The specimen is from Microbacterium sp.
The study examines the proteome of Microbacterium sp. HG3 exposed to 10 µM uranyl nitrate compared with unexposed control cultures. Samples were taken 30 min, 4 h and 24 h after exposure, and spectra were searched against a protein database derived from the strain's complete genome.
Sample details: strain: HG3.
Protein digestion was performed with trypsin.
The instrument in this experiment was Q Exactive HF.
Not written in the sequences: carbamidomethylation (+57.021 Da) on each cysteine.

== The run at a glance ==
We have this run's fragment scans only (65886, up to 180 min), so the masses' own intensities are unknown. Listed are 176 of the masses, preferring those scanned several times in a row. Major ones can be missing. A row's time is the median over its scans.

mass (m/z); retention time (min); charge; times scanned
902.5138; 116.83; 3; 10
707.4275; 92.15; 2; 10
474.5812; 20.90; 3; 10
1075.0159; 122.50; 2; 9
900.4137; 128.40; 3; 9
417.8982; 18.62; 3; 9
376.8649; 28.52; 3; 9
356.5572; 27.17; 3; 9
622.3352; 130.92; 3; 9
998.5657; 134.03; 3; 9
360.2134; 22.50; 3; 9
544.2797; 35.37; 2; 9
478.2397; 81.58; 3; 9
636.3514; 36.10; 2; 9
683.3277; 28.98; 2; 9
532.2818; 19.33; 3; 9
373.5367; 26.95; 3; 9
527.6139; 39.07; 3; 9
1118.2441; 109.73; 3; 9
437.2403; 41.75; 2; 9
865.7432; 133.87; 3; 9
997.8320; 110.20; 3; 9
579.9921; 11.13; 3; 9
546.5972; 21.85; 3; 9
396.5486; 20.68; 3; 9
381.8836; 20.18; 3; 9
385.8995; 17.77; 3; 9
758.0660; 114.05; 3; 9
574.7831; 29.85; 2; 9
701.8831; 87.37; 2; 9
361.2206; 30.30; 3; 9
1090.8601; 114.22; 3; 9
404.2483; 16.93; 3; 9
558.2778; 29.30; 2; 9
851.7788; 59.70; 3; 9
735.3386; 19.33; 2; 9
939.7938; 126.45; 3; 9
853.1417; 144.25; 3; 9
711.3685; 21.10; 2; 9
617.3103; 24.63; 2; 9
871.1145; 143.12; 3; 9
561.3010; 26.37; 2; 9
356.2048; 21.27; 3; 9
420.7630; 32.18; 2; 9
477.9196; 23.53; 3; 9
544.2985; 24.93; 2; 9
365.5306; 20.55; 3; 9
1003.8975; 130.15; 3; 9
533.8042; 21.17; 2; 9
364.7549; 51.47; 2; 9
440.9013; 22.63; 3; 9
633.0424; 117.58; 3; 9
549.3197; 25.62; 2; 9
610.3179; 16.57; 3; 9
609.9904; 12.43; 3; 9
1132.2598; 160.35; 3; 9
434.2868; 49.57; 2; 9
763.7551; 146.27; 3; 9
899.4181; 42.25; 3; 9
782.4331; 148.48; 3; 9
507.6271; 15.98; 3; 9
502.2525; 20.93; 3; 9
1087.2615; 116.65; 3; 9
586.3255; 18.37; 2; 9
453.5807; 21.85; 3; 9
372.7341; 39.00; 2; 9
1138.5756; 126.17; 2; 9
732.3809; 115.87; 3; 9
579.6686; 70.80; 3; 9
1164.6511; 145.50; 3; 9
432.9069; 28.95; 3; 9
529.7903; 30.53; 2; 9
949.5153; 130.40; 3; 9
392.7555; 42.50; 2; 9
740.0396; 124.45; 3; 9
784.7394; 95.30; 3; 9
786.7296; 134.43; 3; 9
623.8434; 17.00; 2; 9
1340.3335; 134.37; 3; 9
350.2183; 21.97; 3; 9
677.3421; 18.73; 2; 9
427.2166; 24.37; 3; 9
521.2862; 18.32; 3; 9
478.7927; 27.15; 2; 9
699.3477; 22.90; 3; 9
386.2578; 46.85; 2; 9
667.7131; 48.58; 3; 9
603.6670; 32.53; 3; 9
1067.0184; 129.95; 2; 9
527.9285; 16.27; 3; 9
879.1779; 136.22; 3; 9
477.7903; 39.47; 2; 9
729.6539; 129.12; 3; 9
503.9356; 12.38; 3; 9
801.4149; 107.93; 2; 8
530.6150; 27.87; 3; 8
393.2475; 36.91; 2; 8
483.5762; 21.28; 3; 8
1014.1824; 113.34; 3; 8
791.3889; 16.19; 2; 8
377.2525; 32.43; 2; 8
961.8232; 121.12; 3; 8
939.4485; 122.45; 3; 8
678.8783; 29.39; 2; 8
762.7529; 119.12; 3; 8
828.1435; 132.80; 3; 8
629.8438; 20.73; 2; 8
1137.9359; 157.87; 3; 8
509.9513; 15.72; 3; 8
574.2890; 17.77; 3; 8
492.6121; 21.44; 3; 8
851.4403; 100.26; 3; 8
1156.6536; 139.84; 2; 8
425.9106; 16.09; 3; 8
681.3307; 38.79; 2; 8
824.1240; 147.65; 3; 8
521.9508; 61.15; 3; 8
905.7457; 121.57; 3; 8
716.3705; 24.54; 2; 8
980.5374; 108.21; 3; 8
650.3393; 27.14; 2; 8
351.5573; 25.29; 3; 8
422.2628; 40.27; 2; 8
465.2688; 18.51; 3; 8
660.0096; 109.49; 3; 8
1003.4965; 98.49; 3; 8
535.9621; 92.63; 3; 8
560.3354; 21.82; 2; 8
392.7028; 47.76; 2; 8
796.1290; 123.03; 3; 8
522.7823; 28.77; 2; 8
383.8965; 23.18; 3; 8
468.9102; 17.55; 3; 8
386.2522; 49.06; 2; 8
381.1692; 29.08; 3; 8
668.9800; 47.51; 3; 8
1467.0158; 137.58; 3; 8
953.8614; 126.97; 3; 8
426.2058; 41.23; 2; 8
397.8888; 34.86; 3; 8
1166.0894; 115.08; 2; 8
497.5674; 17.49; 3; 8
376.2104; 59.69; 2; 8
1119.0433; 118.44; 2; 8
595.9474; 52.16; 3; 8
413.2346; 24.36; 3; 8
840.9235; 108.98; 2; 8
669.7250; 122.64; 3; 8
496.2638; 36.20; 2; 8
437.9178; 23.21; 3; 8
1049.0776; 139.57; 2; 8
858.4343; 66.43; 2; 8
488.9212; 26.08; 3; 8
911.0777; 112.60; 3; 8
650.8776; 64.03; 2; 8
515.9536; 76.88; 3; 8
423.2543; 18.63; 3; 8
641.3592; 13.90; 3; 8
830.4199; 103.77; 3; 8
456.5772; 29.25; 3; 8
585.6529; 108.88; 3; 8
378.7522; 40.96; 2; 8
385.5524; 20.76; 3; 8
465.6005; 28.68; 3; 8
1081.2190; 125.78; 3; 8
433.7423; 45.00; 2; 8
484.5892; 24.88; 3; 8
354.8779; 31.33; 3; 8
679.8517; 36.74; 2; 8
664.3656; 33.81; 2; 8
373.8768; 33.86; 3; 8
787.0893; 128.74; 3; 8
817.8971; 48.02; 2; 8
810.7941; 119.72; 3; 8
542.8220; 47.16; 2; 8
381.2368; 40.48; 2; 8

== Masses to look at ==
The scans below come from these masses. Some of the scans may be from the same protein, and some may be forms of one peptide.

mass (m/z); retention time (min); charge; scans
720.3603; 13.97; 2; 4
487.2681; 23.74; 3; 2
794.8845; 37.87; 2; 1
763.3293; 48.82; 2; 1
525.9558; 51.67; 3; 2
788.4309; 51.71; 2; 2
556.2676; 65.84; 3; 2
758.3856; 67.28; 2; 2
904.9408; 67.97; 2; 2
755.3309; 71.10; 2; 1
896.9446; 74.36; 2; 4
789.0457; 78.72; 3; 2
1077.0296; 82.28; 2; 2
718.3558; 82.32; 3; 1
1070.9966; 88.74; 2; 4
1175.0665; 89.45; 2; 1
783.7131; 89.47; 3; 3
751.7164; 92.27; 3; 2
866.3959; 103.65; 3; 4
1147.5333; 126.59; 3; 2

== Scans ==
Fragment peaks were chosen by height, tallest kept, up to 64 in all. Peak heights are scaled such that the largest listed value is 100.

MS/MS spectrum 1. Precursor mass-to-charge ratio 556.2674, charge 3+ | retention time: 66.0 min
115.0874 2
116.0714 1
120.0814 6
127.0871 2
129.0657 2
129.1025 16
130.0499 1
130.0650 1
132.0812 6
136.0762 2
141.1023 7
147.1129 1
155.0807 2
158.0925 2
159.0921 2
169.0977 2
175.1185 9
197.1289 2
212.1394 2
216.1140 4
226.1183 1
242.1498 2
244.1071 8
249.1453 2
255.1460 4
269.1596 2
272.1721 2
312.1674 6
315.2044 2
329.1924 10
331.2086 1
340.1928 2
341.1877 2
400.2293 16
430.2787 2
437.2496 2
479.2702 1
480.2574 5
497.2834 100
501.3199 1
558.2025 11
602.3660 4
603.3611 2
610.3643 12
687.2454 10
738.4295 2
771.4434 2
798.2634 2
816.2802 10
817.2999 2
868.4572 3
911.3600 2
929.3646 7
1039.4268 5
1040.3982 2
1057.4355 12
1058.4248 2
Assignment: M[Oxidation]QHATDDELLPAGPR (confidence 40%); alternatively none of these (confidence 60%)
Fragment ions:
127.0871: internal GP-CO
129.0657: internal AG
141.1023: internal PA-CO
155.0807: internal GP
158.0925: y1-NH3
169.0977: internal PA
175.1185: y1
226.1183: internal PAG
249.1453: y5^2
255.1460: y2-NH3
272.1721: y2
312.1674: y3-NH3
329.1924: y3
400.2293: y4
480.2574: y5-NH3
497.2834: y5
610.3643: y6
798.2634: b7-NH3
1040.3982: b9-NH3
1057.4355: b9

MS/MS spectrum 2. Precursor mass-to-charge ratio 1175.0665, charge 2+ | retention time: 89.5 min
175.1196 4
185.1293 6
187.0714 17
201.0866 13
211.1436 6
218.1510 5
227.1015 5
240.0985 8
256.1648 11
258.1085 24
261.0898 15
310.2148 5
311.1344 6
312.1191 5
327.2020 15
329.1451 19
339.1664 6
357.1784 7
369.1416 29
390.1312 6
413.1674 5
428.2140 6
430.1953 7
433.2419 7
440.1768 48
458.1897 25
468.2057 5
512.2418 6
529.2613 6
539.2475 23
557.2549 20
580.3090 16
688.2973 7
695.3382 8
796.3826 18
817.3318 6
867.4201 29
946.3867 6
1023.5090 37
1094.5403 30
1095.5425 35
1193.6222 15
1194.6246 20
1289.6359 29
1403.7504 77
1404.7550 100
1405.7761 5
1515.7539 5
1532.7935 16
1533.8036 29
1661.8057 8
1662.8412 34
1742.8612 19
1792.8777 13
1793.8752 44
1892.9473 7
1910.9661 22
Assignment: EAEGAVMEEPIVAGVATDFSQAK (confidence 99%)
Protein: Aspartate kinase (NMQ05_13965, A0ACD4B3Z8, Microbacterium maritypicum)
Fragment ions:
187.0714: internal EG
201.0866: b2
211.1436: internal PI
218.1510: y2
227.1015: internal EP
240.0985: internal AEG-H2O
258.1085: internal AEG
261.0898: internal ME
310.2148: internal PIV
312.1191: b3-H2O
327.2020: internal VAGV
329.1451: internal AEGA
357.1784: internal EGAV
369.1416: b4-H2O
390.1312: internal MEE
430.1953: a5
433.2419: y4
440.1768: b5-H2O
458.1897: b5
529.2613: a6
539.2475: b6-H2O
557.2549: b6
580.3090: y5
688.2973: b7
695.3382: y6
796.3826: y7
817.3318: b8
867.4201: y8
946.3867: b9
1023.5090: y10
1094.5403: y11
1095.5425: y11 isotope
1193.6222: y12
1194.6246: y12 isotope
1403.7504: y14
1404.7550: y14 isotope
1515.7539: y15-NH3
1532.7935: y15
1533.8036: y15 isotope
1792.8777: y17

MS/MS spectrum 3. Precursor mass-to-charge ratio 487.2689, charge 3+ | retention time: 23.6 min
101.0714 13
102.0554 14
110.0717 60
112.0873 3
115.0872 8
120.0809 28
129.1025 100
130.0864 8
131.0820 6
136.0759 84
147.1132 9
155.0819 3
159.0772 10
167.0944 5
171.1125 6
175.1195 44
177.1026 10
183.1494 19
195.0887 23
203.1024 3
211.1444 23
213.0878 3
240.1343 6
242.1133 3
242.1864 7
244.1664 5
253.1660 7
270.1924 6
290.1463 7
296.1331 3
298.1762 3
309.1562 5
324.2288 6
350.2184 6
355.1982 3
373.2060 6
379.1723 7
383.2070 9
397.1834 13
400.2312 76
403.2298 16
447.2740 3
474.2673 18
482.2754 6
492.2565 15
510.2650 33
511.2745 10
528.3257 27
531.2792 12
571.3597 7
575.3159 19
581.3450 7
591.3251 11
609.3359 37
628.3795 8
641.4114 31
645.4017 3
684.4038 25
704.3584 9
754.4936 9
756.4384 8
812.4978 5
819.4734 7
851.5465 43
Assignment: IRLSTGQETALDR (confidence 90%)
Fragment ions:
101.0714: imm Q
102.0554: imm E
112.0873: imm R-NH3
175.1195: y1
253.1660: b2-NH3
270.1924: b2
290.1463: y2
403.2298: y3
474.2673: y4
571.3597: b5
575.3159: y5
628.3795: b6
704.3584: y6
756.4384: b7
Looks chimeric with: HGTTIVPLIKPGAR, 3+, precursor 487.30. Ions: b2 195.0887, b3 296.1331, b4 397.1834, y4 400.2312, b5 510.2650, y5 528.3257, b6 609.3359, y6 641.4114, y7 754.4936, b8 819.4734, y8 851.5465

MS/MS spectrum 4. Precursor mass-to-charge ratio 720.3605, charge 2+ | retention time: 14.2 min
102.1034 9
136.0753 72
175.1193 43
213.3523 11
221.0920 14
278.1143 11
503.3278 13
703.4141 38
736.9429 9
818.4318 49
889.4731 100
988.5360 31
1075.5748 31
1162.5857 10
Assignment: YGGSSVADAESIKR (confidence 99%)
Protein: Aspartate kinase (NMQ05_13965, A0ACD4B3Z8, Microbacterium maritypicum)
Fragment ions:
136.0753: imm Y
175.1193: y1
221.0920: b2
278.1143: b3
503.3278: y4
703.4141: y6
818.4318: y7
889.4731: y8
988.5360: y9
1075.5748: y10
1162.5857: y11

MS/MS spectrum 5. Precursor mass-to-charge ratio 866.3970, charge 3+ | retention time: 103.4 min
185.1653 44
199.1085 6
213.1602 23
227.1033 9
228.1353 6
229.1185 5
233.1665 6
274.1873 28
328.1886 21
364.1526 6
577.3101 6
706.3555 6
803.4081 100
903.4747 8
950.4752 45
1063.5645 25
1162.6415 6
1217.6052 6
Assignment: unidentified

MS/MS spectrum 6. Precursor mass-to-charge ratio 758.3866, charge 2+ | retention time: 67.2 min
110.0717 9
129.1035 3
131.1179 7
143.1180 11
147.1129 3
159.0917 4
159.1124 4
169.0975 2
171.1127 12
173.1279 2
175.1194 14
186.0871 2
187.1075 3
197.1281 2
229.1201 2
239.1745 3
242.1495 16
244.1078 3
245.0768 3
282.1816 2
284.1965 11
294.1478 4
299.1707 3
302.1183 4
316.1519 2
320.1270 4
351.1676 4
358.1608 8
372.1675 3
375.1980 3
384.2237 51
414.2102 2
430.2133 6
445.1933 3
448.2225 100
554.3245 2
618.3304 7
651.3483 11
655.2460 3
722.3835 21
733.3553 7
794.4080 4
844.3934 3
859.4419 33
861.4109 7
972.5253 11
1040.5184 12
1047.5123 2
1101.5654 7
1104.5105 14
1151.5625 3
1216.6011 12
Assignment: GLIQGWQDGIPGM[Oxidation]K (confidence 99%)
Protein: FKBP-type peptidyl-prolyl cis-trans isomerase (NMQ05_10475, A0ACD4B1Y4, Microbacterium maritypicum)
Fragment ions:
129.1035: y1-H2O
143.1180: a2
147.1129: y1
159.0917: imm W
171.1127: b2
186.0871: internal QG
242.1495: internal IQ
244.1078: internal GW
284.1965: b3
294.1478: y2
299.1707: internal IQG
302.1183: internal PGM[Oxidation]
351.1676: y3
372.1675: internal QGW
384.2237: y4-CH4SO
430.2133: y4-H2O
448.2225: y4
618.3304: y6
733.3553: y7
844.3934: y8-NH3
861.4109: y8
1040.5184: y10-CH4SO
1104.5105: y10
Looks chimeric with: VSIDELHAYLAER, 2+, precursor 758.39. Ions: y1 175.1194, b2 187.1075, y3 375.1980, y5 651.3483, y6 722.3835, b7 794.4080, y7 859.4419, y8 972.5253, y9 1101.5654, y10 1216.6011

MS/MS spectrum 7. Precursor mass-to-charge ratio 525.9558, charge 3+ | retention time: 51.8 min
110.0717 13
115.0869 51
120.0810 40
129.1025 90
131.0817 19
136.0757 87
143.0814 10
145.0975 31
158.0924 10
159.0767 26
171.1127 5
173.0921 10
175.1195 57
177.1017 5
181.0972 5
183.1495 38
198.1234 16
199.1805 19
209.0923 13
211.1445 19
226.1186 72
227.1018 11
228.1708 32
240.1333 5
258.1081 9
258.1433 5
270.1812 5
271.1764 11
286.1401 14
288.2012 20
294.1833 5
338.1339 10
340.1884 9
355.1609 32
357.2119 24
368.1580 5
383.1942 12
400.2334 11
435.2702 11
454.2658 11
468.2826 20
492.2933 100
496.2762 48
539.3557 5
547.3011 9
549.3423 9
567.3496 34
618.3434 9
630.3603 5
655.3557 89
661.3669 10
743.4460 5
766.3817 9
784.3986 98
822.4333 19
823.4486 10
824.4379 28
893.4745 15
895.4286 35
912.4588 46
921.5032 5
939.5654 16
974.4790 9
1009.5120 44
Assignment: VKEPIPQEYGFLR (confidence 98%)
Fragment ions:
120.0810: imm F
136.0757: imm Y
158.0924: y1-NH3
175.1195: y1
198.1234: internal PQ-CO
209.0923: internal EP-H2O
211.1445: b2-NH3
226.1186: internal PQ
227.1018: internal EP
228.1708: b2
240.1333: internal KE-H2O
258.1081: internal QE
258.1433: internal KE
271.1764: y2-NH3
288.2012: y2
340.1884: b3-NH3
355.1609: internal PQE
357.2119: b3
368.1580: internal YGF
435.2702: y3
454.2658: b4
468.2826: internal KEPI
492.2933: y4
539.3557: a5
549.3423: b5-H2O
567.3496: b5
655.3557: y5
766.3817: y6-H2O
784.3986: y6
895.4286: y7-NH3
912.4588: y7
921.5032: b8
1009.5120: y8

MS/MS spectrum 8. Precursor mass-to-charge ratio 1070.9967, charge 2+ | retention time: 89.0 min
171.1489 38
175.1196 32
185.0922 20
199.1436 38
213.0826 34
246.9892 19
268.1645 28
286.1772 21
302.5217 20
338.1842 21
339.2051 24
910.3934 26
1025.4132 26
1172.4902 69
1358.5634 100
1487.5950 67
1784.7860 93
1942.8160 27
Assignment: VVSAPSLEWFDEQDAEYR (confidence 50%); alternatively VVSAPSLEWFDEQDEAYR (confidence 40%)
Protein: Transketolase (MLI01_27340, A0A4Y4BAK9, Microbacterium maritypicum), if the peptide is right
Fragment ions, taking the likeliest candidate:
171.1489: a2
175.1196: y1
185.0922: internal PS
199.1436: b2
268.1645: b3-H2O
286.1772: b3
338.1842: y2
339.2051: b4-H2O
910.3934: y7
1025.4132: y8
1172.4902: y9
1358.5634: y10
1487.5950: y11
1784.7860: y14

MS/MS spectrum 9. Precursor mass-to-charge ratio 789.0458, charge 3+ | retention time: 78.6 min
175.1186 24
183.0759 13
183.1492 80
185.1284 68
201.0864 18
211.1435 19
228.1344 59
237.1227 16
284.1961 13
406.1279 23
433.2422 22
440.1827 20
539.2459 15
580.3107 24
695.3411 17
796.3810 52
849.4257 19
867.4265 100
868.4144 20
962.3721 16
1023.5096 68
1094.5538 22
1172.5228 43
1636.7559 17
Against scan 2, this peptide measures about 16.00 Da heavier. Shared peaks include scan 2's b2, y4, y5, y6, y7, y8, y10 and y11. Moved by the same mass: scan 2's b9 to 962.3721.
Assignment: EAEGAVM[Oxidation]EEPIVAGVATDFSQAK (confidence 90%)
Protein: Aspartate kinase (NMQ05_13965, A0ACD4B3Z8, Microbacterium maritypicum)
Fragment ions:
183.0759: b2-H2O
183.1492: internal PI-CO
201.0864: b2
211.1435: internal PI
228.1344: internal GAV
284.1961: internal IVA
406.1279: internal M[Oxidation]EE
433.2422: y4
440.1827: b5-H2O
539.2459: b6-H2O
580.3107: y5
695.3411: y6
796.3810: y7
849.4257: y8-H2O
867.4265: y8
962.3721: b9
1023.5096: y10
1094.5538: y11
1172.5228: b11

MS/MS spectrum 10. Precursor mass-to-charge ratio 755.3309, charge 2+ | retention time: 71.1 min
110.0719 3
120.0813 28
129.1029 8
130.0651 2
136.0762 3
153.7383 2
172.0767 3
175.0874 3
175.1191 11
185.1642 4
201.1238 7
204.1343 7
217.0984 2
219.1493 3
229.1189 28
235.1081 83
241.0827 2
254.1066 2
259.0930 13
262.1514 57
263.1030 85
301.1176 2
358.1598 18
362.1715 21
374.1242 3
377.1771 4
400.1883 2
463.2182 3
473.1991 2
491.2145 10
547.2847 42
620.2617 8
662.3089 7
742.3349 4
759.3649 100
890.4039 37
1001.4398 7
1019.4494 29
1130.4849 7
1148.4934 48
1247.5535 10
Assignment: DFVEEMPDGLDSR (confidence 99%)
Fragment ions:
120.0813: imm F
175.1191: y1
201.1238: internal VE-CO
229.1189: internal VE
235.1081: a2
241.0827: internal EE-H2O
259.0930: internal EE
262.1514: y2
263.1030: b2
358.1598: internal VEE
362.1715: b3
377.1771: y3
463.2182: a4
473.1991: b4-H2O
491.2145: b4
547.2847: y5
620.2617: b5
662.3089: y6
742.3349: y7-NH3
759.3649: y7
890.4039: y8
1001.4398: y9-H2O
1019.4494: y9
1130.4849: y10-H2O
1148.4934: y10
1247.5535: y11

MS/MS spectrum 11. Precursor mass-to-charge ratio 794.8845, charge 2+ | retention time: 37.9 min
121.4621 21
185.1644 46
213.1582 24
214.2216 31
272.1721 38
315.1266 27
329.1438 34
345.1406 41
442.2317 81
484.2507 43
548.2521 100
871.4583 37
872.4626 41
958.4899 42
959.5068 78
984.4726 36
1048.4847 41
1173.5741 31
Assignment: IVNDVSGGLADPEM[Oxidation]R (confidence 90%)
Fragment ions:
185.1644: a2
213.1582: b2
329.1438: internal VND
442.2317: b4
484.2507: y4-CH4SO
548.2521: y4
984.4726: y10-CH4SO
1048.4847: y10

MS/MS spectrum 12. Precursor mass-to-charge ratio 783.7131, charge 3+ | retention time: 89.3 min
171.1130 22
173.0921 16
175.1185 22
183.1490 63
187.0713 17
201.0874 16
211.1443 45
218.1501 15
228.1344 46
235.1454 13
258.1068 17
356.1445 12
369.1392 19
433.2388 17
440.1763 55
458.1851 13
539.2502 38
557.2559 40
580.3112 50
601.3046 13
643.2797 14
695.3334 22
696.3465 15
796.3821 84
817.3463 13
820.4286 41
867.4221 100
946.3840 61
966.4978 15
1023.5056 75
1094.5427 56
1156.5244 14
Same neutral mass as scan 2, at another charge and at about the same time. The peaks in common include that scan's y2, y4, y5, y6, y7, y8, y10 and y11.
Assignment: EAEGAVMEEPIVAGVATDFSQAK (confidence 99%)
Protein: Aspartate kinase (NMQ05_13965, A0ACD4B3Z8, Microbacterium maritypicum)
Fragment ions:
171.1130: internal AV
173.0921: a2
183.1490: internal PI-CO
187.0713: internal EG
201.0874: b2
211.1443: internal PI
218.1501: y2
228.1344: internal GAV
258.1068: internal AEG
356.1445: internal EEP
369.1392: b4-H2O
433.2388: y4
440.1763: b5-H2O
458.1851: b5
539.2502: b6-H2O
557.2559: b6
580.3112: y5
695.3334: y6
796.3821: y7
817.3463: b8
867.4221: y8
946.3840: b9
966.4978: y9
1023.5056: y10
1094.5427: y11
1156.5244: b11

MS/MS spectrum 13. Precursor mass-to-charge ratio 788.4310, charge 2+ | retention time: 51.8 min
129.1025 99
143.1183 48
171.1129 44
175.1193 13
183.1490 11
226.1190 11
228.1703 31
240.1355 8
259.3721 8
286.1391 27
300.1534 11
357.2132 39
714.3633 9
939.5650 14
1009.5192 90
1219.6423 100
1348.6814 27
The same neutral mass as scan 7, at another charge and at about the same time. Shared peaks include that scan's b2, b3, y1 and y8.
Assignment: VKEPIPQEYGFLR (confidence 90%)
Fragment ions:
175.1193: y1
226.1190: internal PQ
228.1703: b2
357.2132: b3
1009.5192: y8
1219.6423: y10
1348.6814: y11

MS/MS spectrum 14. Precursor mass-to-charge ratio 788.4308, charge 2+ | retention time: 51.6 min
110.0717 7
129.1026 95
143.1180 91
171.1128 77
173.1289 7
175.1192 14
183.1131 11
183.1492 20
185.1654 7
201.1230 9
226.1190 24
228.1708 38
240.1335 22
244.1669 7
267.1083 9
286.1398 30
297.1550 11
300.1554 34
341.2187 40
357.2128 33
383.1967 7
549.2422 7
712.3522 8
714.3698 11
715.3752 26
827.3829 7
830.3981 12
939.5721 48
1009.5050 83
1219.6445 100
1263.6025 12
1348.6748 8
Same precursor as scan 13 and at about the same time. Shared peaks include scan 13's b2, b3, y1, y8, y10 and y11.
Assignment: VKEPIPQEYGFLR (confidence 90%)
Fragment ions:
175.1192: y1
228.1708: b2
357.2128: b3
1009.5050: y8
1219.6445: y10
1348.6748: y11

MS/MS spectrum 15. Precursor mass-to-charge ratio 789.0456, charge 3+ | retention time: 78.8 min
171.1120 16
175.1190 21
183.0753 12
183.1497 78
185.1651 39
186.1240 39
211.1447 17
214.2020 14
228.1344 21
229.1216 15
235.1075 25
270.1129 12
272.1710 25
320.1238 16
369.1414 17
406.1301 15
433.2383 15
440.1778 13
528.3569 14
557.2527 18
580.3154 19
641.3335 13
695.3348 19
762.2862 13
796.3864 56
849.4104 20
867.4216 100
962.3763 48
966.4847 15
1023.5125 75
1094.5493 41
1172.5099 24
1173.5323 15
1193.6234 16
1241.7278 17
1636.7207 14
Same precursor as scan 9 and at about the same time. The peaks in common include scan 9's b11, y4, y5, y6, y7, y8, y10 and y11.
Assignment: EAEGAVM[Oxidation]EEPIVAGVATDFSQAK (confidence 99%)
Protein: Aspartate kinase (NMQ05_13965, A0ACD4B3Z8, Microbacterium maritypicum)
Fragment ions:
171.1120: internal AV
183.0753: b2-H2O
183.1497: internal PI-CO
211.1447: internal PI
228.1344: internal GAV
235.1075: internal FS
369.1414: b4-H2O
406.1301: internal M[Oxidation]EE
433.2383: y4
440.1778: b5-H2O
557.2527: b6
580.3154: y5
695.3348: y6
796.3864: y7
849.4104: y8-H2O
867.4216: y8
962.3763: b9
966.4847: y9
1023.5125: y10
1094.5493: y11
1172.5099: b11
1193.6234: y12

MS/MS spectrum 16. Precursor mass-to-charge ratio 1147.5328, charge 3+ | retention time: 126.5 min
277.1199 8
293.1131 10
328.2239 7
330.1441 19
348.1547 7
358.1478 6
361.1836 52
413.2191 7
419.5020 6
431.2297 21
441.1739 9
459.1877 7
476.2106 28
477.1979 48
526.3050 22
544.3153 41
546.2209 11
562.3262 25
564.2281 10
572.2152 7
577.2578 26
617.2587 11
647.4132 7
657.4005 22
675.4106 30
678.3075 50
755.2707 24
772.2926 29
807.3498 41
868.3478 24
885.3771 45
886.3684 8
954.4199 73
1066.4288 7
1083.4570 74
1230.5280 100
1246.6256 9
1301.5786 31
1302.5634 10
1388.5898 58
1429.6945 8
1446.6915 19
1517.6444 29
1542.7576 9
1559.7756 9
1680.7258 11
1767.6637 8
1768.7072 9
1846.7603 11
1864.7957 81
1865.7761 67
Assignment: unidentified

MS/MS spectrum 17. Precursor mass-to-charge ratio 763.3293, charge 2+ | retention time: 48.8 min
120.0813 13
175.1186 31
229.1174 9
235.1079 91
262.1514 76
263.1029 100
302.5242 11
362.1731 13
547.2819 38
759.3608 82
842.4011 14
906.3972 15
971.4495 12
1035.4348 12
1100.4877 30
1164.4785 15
Relative to scan 10, the neutral mass is about 16.00 Da heavier. Recurring here: that scan's b2, b3, y1, y2, y5 and y7. Shifted by that mass: scan 10's y8 to 906.3972, y9 to 1035.4348, y10 to 1164.4785.
Assignment: DFVEEM[Oxidation]PDGLDSR (confidence 99%)
Fragment ions:
120.0813: imm F
175.1186: y1
229.1174: internal VE
235.1079: a2
262.1514: y2
263.1029: b2
362.1731: b3
547.2819: y5
759.3608: y7
842.4011: y8-CH4SO
906.3972: y8
1035.4348: y9
1100.4877: y10-CH4SO
1164.4785: y10

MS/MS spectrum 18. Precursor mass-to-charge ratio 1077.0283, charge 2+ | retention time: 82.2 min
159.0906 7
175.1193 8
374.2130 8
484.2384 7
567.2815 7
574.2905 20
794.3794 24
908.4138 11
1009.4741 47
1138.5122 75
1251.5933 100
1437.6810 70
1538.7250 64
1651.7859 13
Assignment: LASETLTWLETNGYAEQAR (confidence 99%)
Fragment ions:
159.0906: imm W
175.1193: y1
374.2130: y3
484.2384: b5-H2O
574.2905: y5
794.3794: y7
908.4138: y8
1009.4741: y9
1138.5122: y10
1251.5933: y11
1437.6810: y12
1538.7250: y13
1651.7859: y14

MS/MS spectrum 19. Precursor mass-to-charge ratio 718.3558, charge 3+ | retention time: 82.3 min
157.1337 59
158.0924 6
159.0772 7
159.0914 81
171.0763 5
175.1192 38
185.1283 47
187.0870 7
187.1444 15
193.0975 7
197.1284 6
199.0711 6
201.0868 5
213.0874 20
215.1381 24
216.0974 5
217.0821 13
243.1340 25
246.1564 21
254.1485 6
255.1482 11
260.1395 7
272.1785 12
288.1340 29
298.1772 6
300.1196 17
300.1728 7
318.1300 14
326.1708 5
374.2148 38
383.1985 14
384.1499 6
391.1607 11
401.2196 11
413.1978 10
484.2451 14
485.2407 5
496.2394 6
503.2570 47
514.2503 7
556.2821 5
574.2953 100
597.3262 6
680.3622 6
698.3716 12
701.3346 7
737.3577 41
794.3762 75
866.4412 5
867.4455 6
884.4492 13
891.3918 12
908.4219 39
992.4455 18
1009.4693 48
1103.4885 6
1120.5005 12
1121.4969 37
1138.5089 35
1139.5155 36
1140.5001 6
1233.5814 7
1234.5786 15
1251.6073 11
The same neutral mass as scan 18, at another charge and at about the same time. Shared peaks include that scan's y1, y3, y5, y7, y8, y9, y10 and y11.
Assignment: LASETLTWLETNGYAEQAR (confidence 99%)
Fragment ions:
157.1337: a2
158.0924: y1-NH3
159.0772: internal AS
159.0914: imm W
175.1192: y1
185.1283: b2
187.1444: internal TL-CO
197.1284: internal TL-H2O
199.0711: internal SE-H2O
201.0868: internal AE
215.1381: internal TL
216.0974: internal TN
217.0821: internal SE
243.1340: internal LE
246.1564: y2
254.1485: b3-H2O
260.1395: internal TW-CO
288.1340: internal TW
300.1196: internal SET-H2O
300.1728: internal WL
318.1300: internal SET
374.2148: y3
401.2196: internal LTW
484.2451: b5-H2O
503.2570: y4
556.2821: y5-H2O
574.2953: y5
597.3262: b6-H2O
698.3716: b7-H2O
737.3577: y6
794.3762: y7
884.4492: b8-H2O
891.3918: y8-NH3
908.4219: y8
992.4455: y9-NH3
1009.4693: y9
1120.5005: y10-H2O
1138.5089: y10
1139.5155: y10 isotope
1233.5814: y11-H2O
1234.5786: y11-NH3
1251.6073: y11

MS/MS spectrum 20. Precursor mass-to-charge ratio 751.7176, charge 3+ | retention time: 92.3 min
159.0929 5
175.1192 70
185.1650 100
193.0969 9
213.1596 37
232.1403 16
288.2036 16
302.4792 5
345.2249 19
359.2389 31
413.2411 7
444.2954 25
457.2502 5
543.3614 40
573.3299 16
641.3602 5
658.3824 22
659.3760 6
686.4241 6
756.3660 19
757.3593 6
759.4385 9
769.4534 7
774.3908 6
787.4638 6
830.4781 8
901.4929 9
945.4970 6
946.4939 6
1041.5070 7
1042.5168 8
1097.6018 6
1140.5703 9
Assignment: no confident match

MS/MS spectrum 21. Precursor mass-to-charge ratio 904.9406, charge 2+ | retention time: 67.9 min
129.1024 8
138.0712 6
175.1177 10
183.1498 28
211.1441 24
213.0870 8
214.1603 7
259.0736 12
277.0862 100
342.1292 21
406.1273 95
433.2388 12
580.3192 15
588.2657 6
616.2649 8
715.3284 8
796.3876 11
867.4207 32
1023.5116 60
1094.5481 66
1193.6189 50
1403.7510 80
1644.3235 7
Against scan 15, the neutral mass is about 556.25 Da lighter. Shared peaks include scan 15's y4, y7, y8, y10, y11 and y12. Shifted by that mass: scan 15's b9 to 406.1273 (b3 here), b11 to 616.2649 (b5 here).
Assignment: M[Oxidation]EEPIVAGVATDFSQAK (confidence 99%)
Protein: Aspartate kinase (NMQ05_13965, A0ACD4B3Z8, Microbacterium maritypicum)
Fragment ions:
129.1024: y1-H2O
183.1498: internal PI-CO
211.1441: internal PI
213.0870: b2-CH4SO
259.0736: b2-H2O
277.0862: b2
342.1292: b3-CH4SO
406.1273: b3
433.2388: y4
588.2657: a5
616.2649: b5
715.3284: b6
796.3876: y7
867.4207: y8
1023.5116: y10
1094.5481: y11
1193.6189: y12
1403.7510: y14

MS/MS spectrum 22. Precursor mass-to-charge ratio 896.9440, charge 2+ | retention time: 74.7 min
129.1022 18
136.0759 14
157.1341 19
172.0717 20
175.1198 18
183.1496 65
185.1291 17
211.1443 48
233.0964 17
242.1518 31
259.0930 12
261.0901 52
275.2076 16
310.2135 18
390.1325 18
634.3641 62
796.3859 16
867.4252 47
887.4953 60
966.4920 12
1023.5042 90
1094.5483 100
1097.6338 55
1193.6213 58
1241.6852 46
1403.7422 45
Compared with scan 21, this peptide measures about 15.99 Da lighter. The peaks in common include scan 21's y7, y8, y10, y11, y12 and y14. Moved by the same mass: scan 21's b2 to 261.0901, b3 to 390.1325.
Assignment: MEEPIVAGVATDFSQAK (confidence 99%)
Protein: Aspartate kinase (NMQ05_13965, A0ACD4B3Z8, Microbacterium maritypicum)
Fragment ions:
129.1022: y1-H2O
183.1496: internal PI-CO
211.1443: internal PI
233.0964: a2
259.0930: internal EE
261.0901: b2
310.2135: internal PIV
390.1325: b3
796.3859: y7
867.4252: y8
966.4920: y9
1023.5042: y10
1094.5483: y11
1193.6213: y12
1403.7422: y14

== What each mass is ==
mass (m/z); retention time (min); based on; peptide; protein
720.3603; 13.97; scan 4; YGGSSVADAESIKR; Aspartate kinase (A0ACD4B3Z8)
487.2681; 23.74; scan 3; IRLSTGQETALDR; -
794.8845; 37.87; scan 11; IVNDVSGGLADPEM[Oxidation]R; -
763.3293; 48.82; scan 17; DFVEEM[Oxidation]PDGLDSR; -
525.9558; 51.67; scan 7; VKEPIPQEYGFLR; -
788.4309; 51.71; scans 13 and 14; VKEPIPQEYGFLR; -
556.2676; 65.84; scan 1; M[Oxidation]QHATDDELLPAGPR (only a guess); -
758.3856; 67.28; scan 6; GLIQGWQDGIPGM[Oxidation]K; FKBP-type peptidyl-prolyl cis-trans isomerase (A0ACD4B1Y4)
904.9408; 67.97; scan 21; M[Oxidation]EEPIVAGVATDFSQAK; Aspartate kinase (A0ACD4B3Z8)
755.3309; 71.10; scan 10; DFVEEMPDGLDSR; -
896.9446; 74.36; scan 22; MEEPIVAGVATDFSQAK; Aspartate kinase (A0ACD4B3Z8)
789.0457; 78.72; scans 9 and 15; EAEGAVM[Oxidation]EEPIVAGVATDFSQAK; Aspartate kinase (A0ACD4B3Z8)
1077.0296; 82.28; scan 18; LASETLTWLETNGYAEQAR; -
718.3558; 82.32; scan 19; LASETLTWLETNGYAEQAR; -
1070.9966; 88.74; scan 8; VVSAPSLEWFDEQDAEYR (uncertain); Transketolase (A0A4Y4BAK9), if the peptide is right
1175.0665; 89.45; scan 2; EAEGAVMEEPIVAGVATDFSQAK; Aspartate kinase (A0ACD4B3Z8)
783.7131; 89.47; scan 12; EAEGAVMEEPIVAGVATDFSQAK; Aspartate kinase (A0ACD4B3Z8)
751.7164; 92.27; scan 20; unassigned; -
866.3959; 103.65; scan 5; unassigned; -
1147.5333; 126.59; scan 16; unassigned; -

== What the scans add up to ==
- Scans 2, 4, 9, 12, 15, 21 and 22: 3 peptides of Aspartate kinase (NMQ05_13965, A0ACD4B3Z8, Microbacterium maritypicum). These scans cover residues 8-21 and 251-273 of its 426 residues.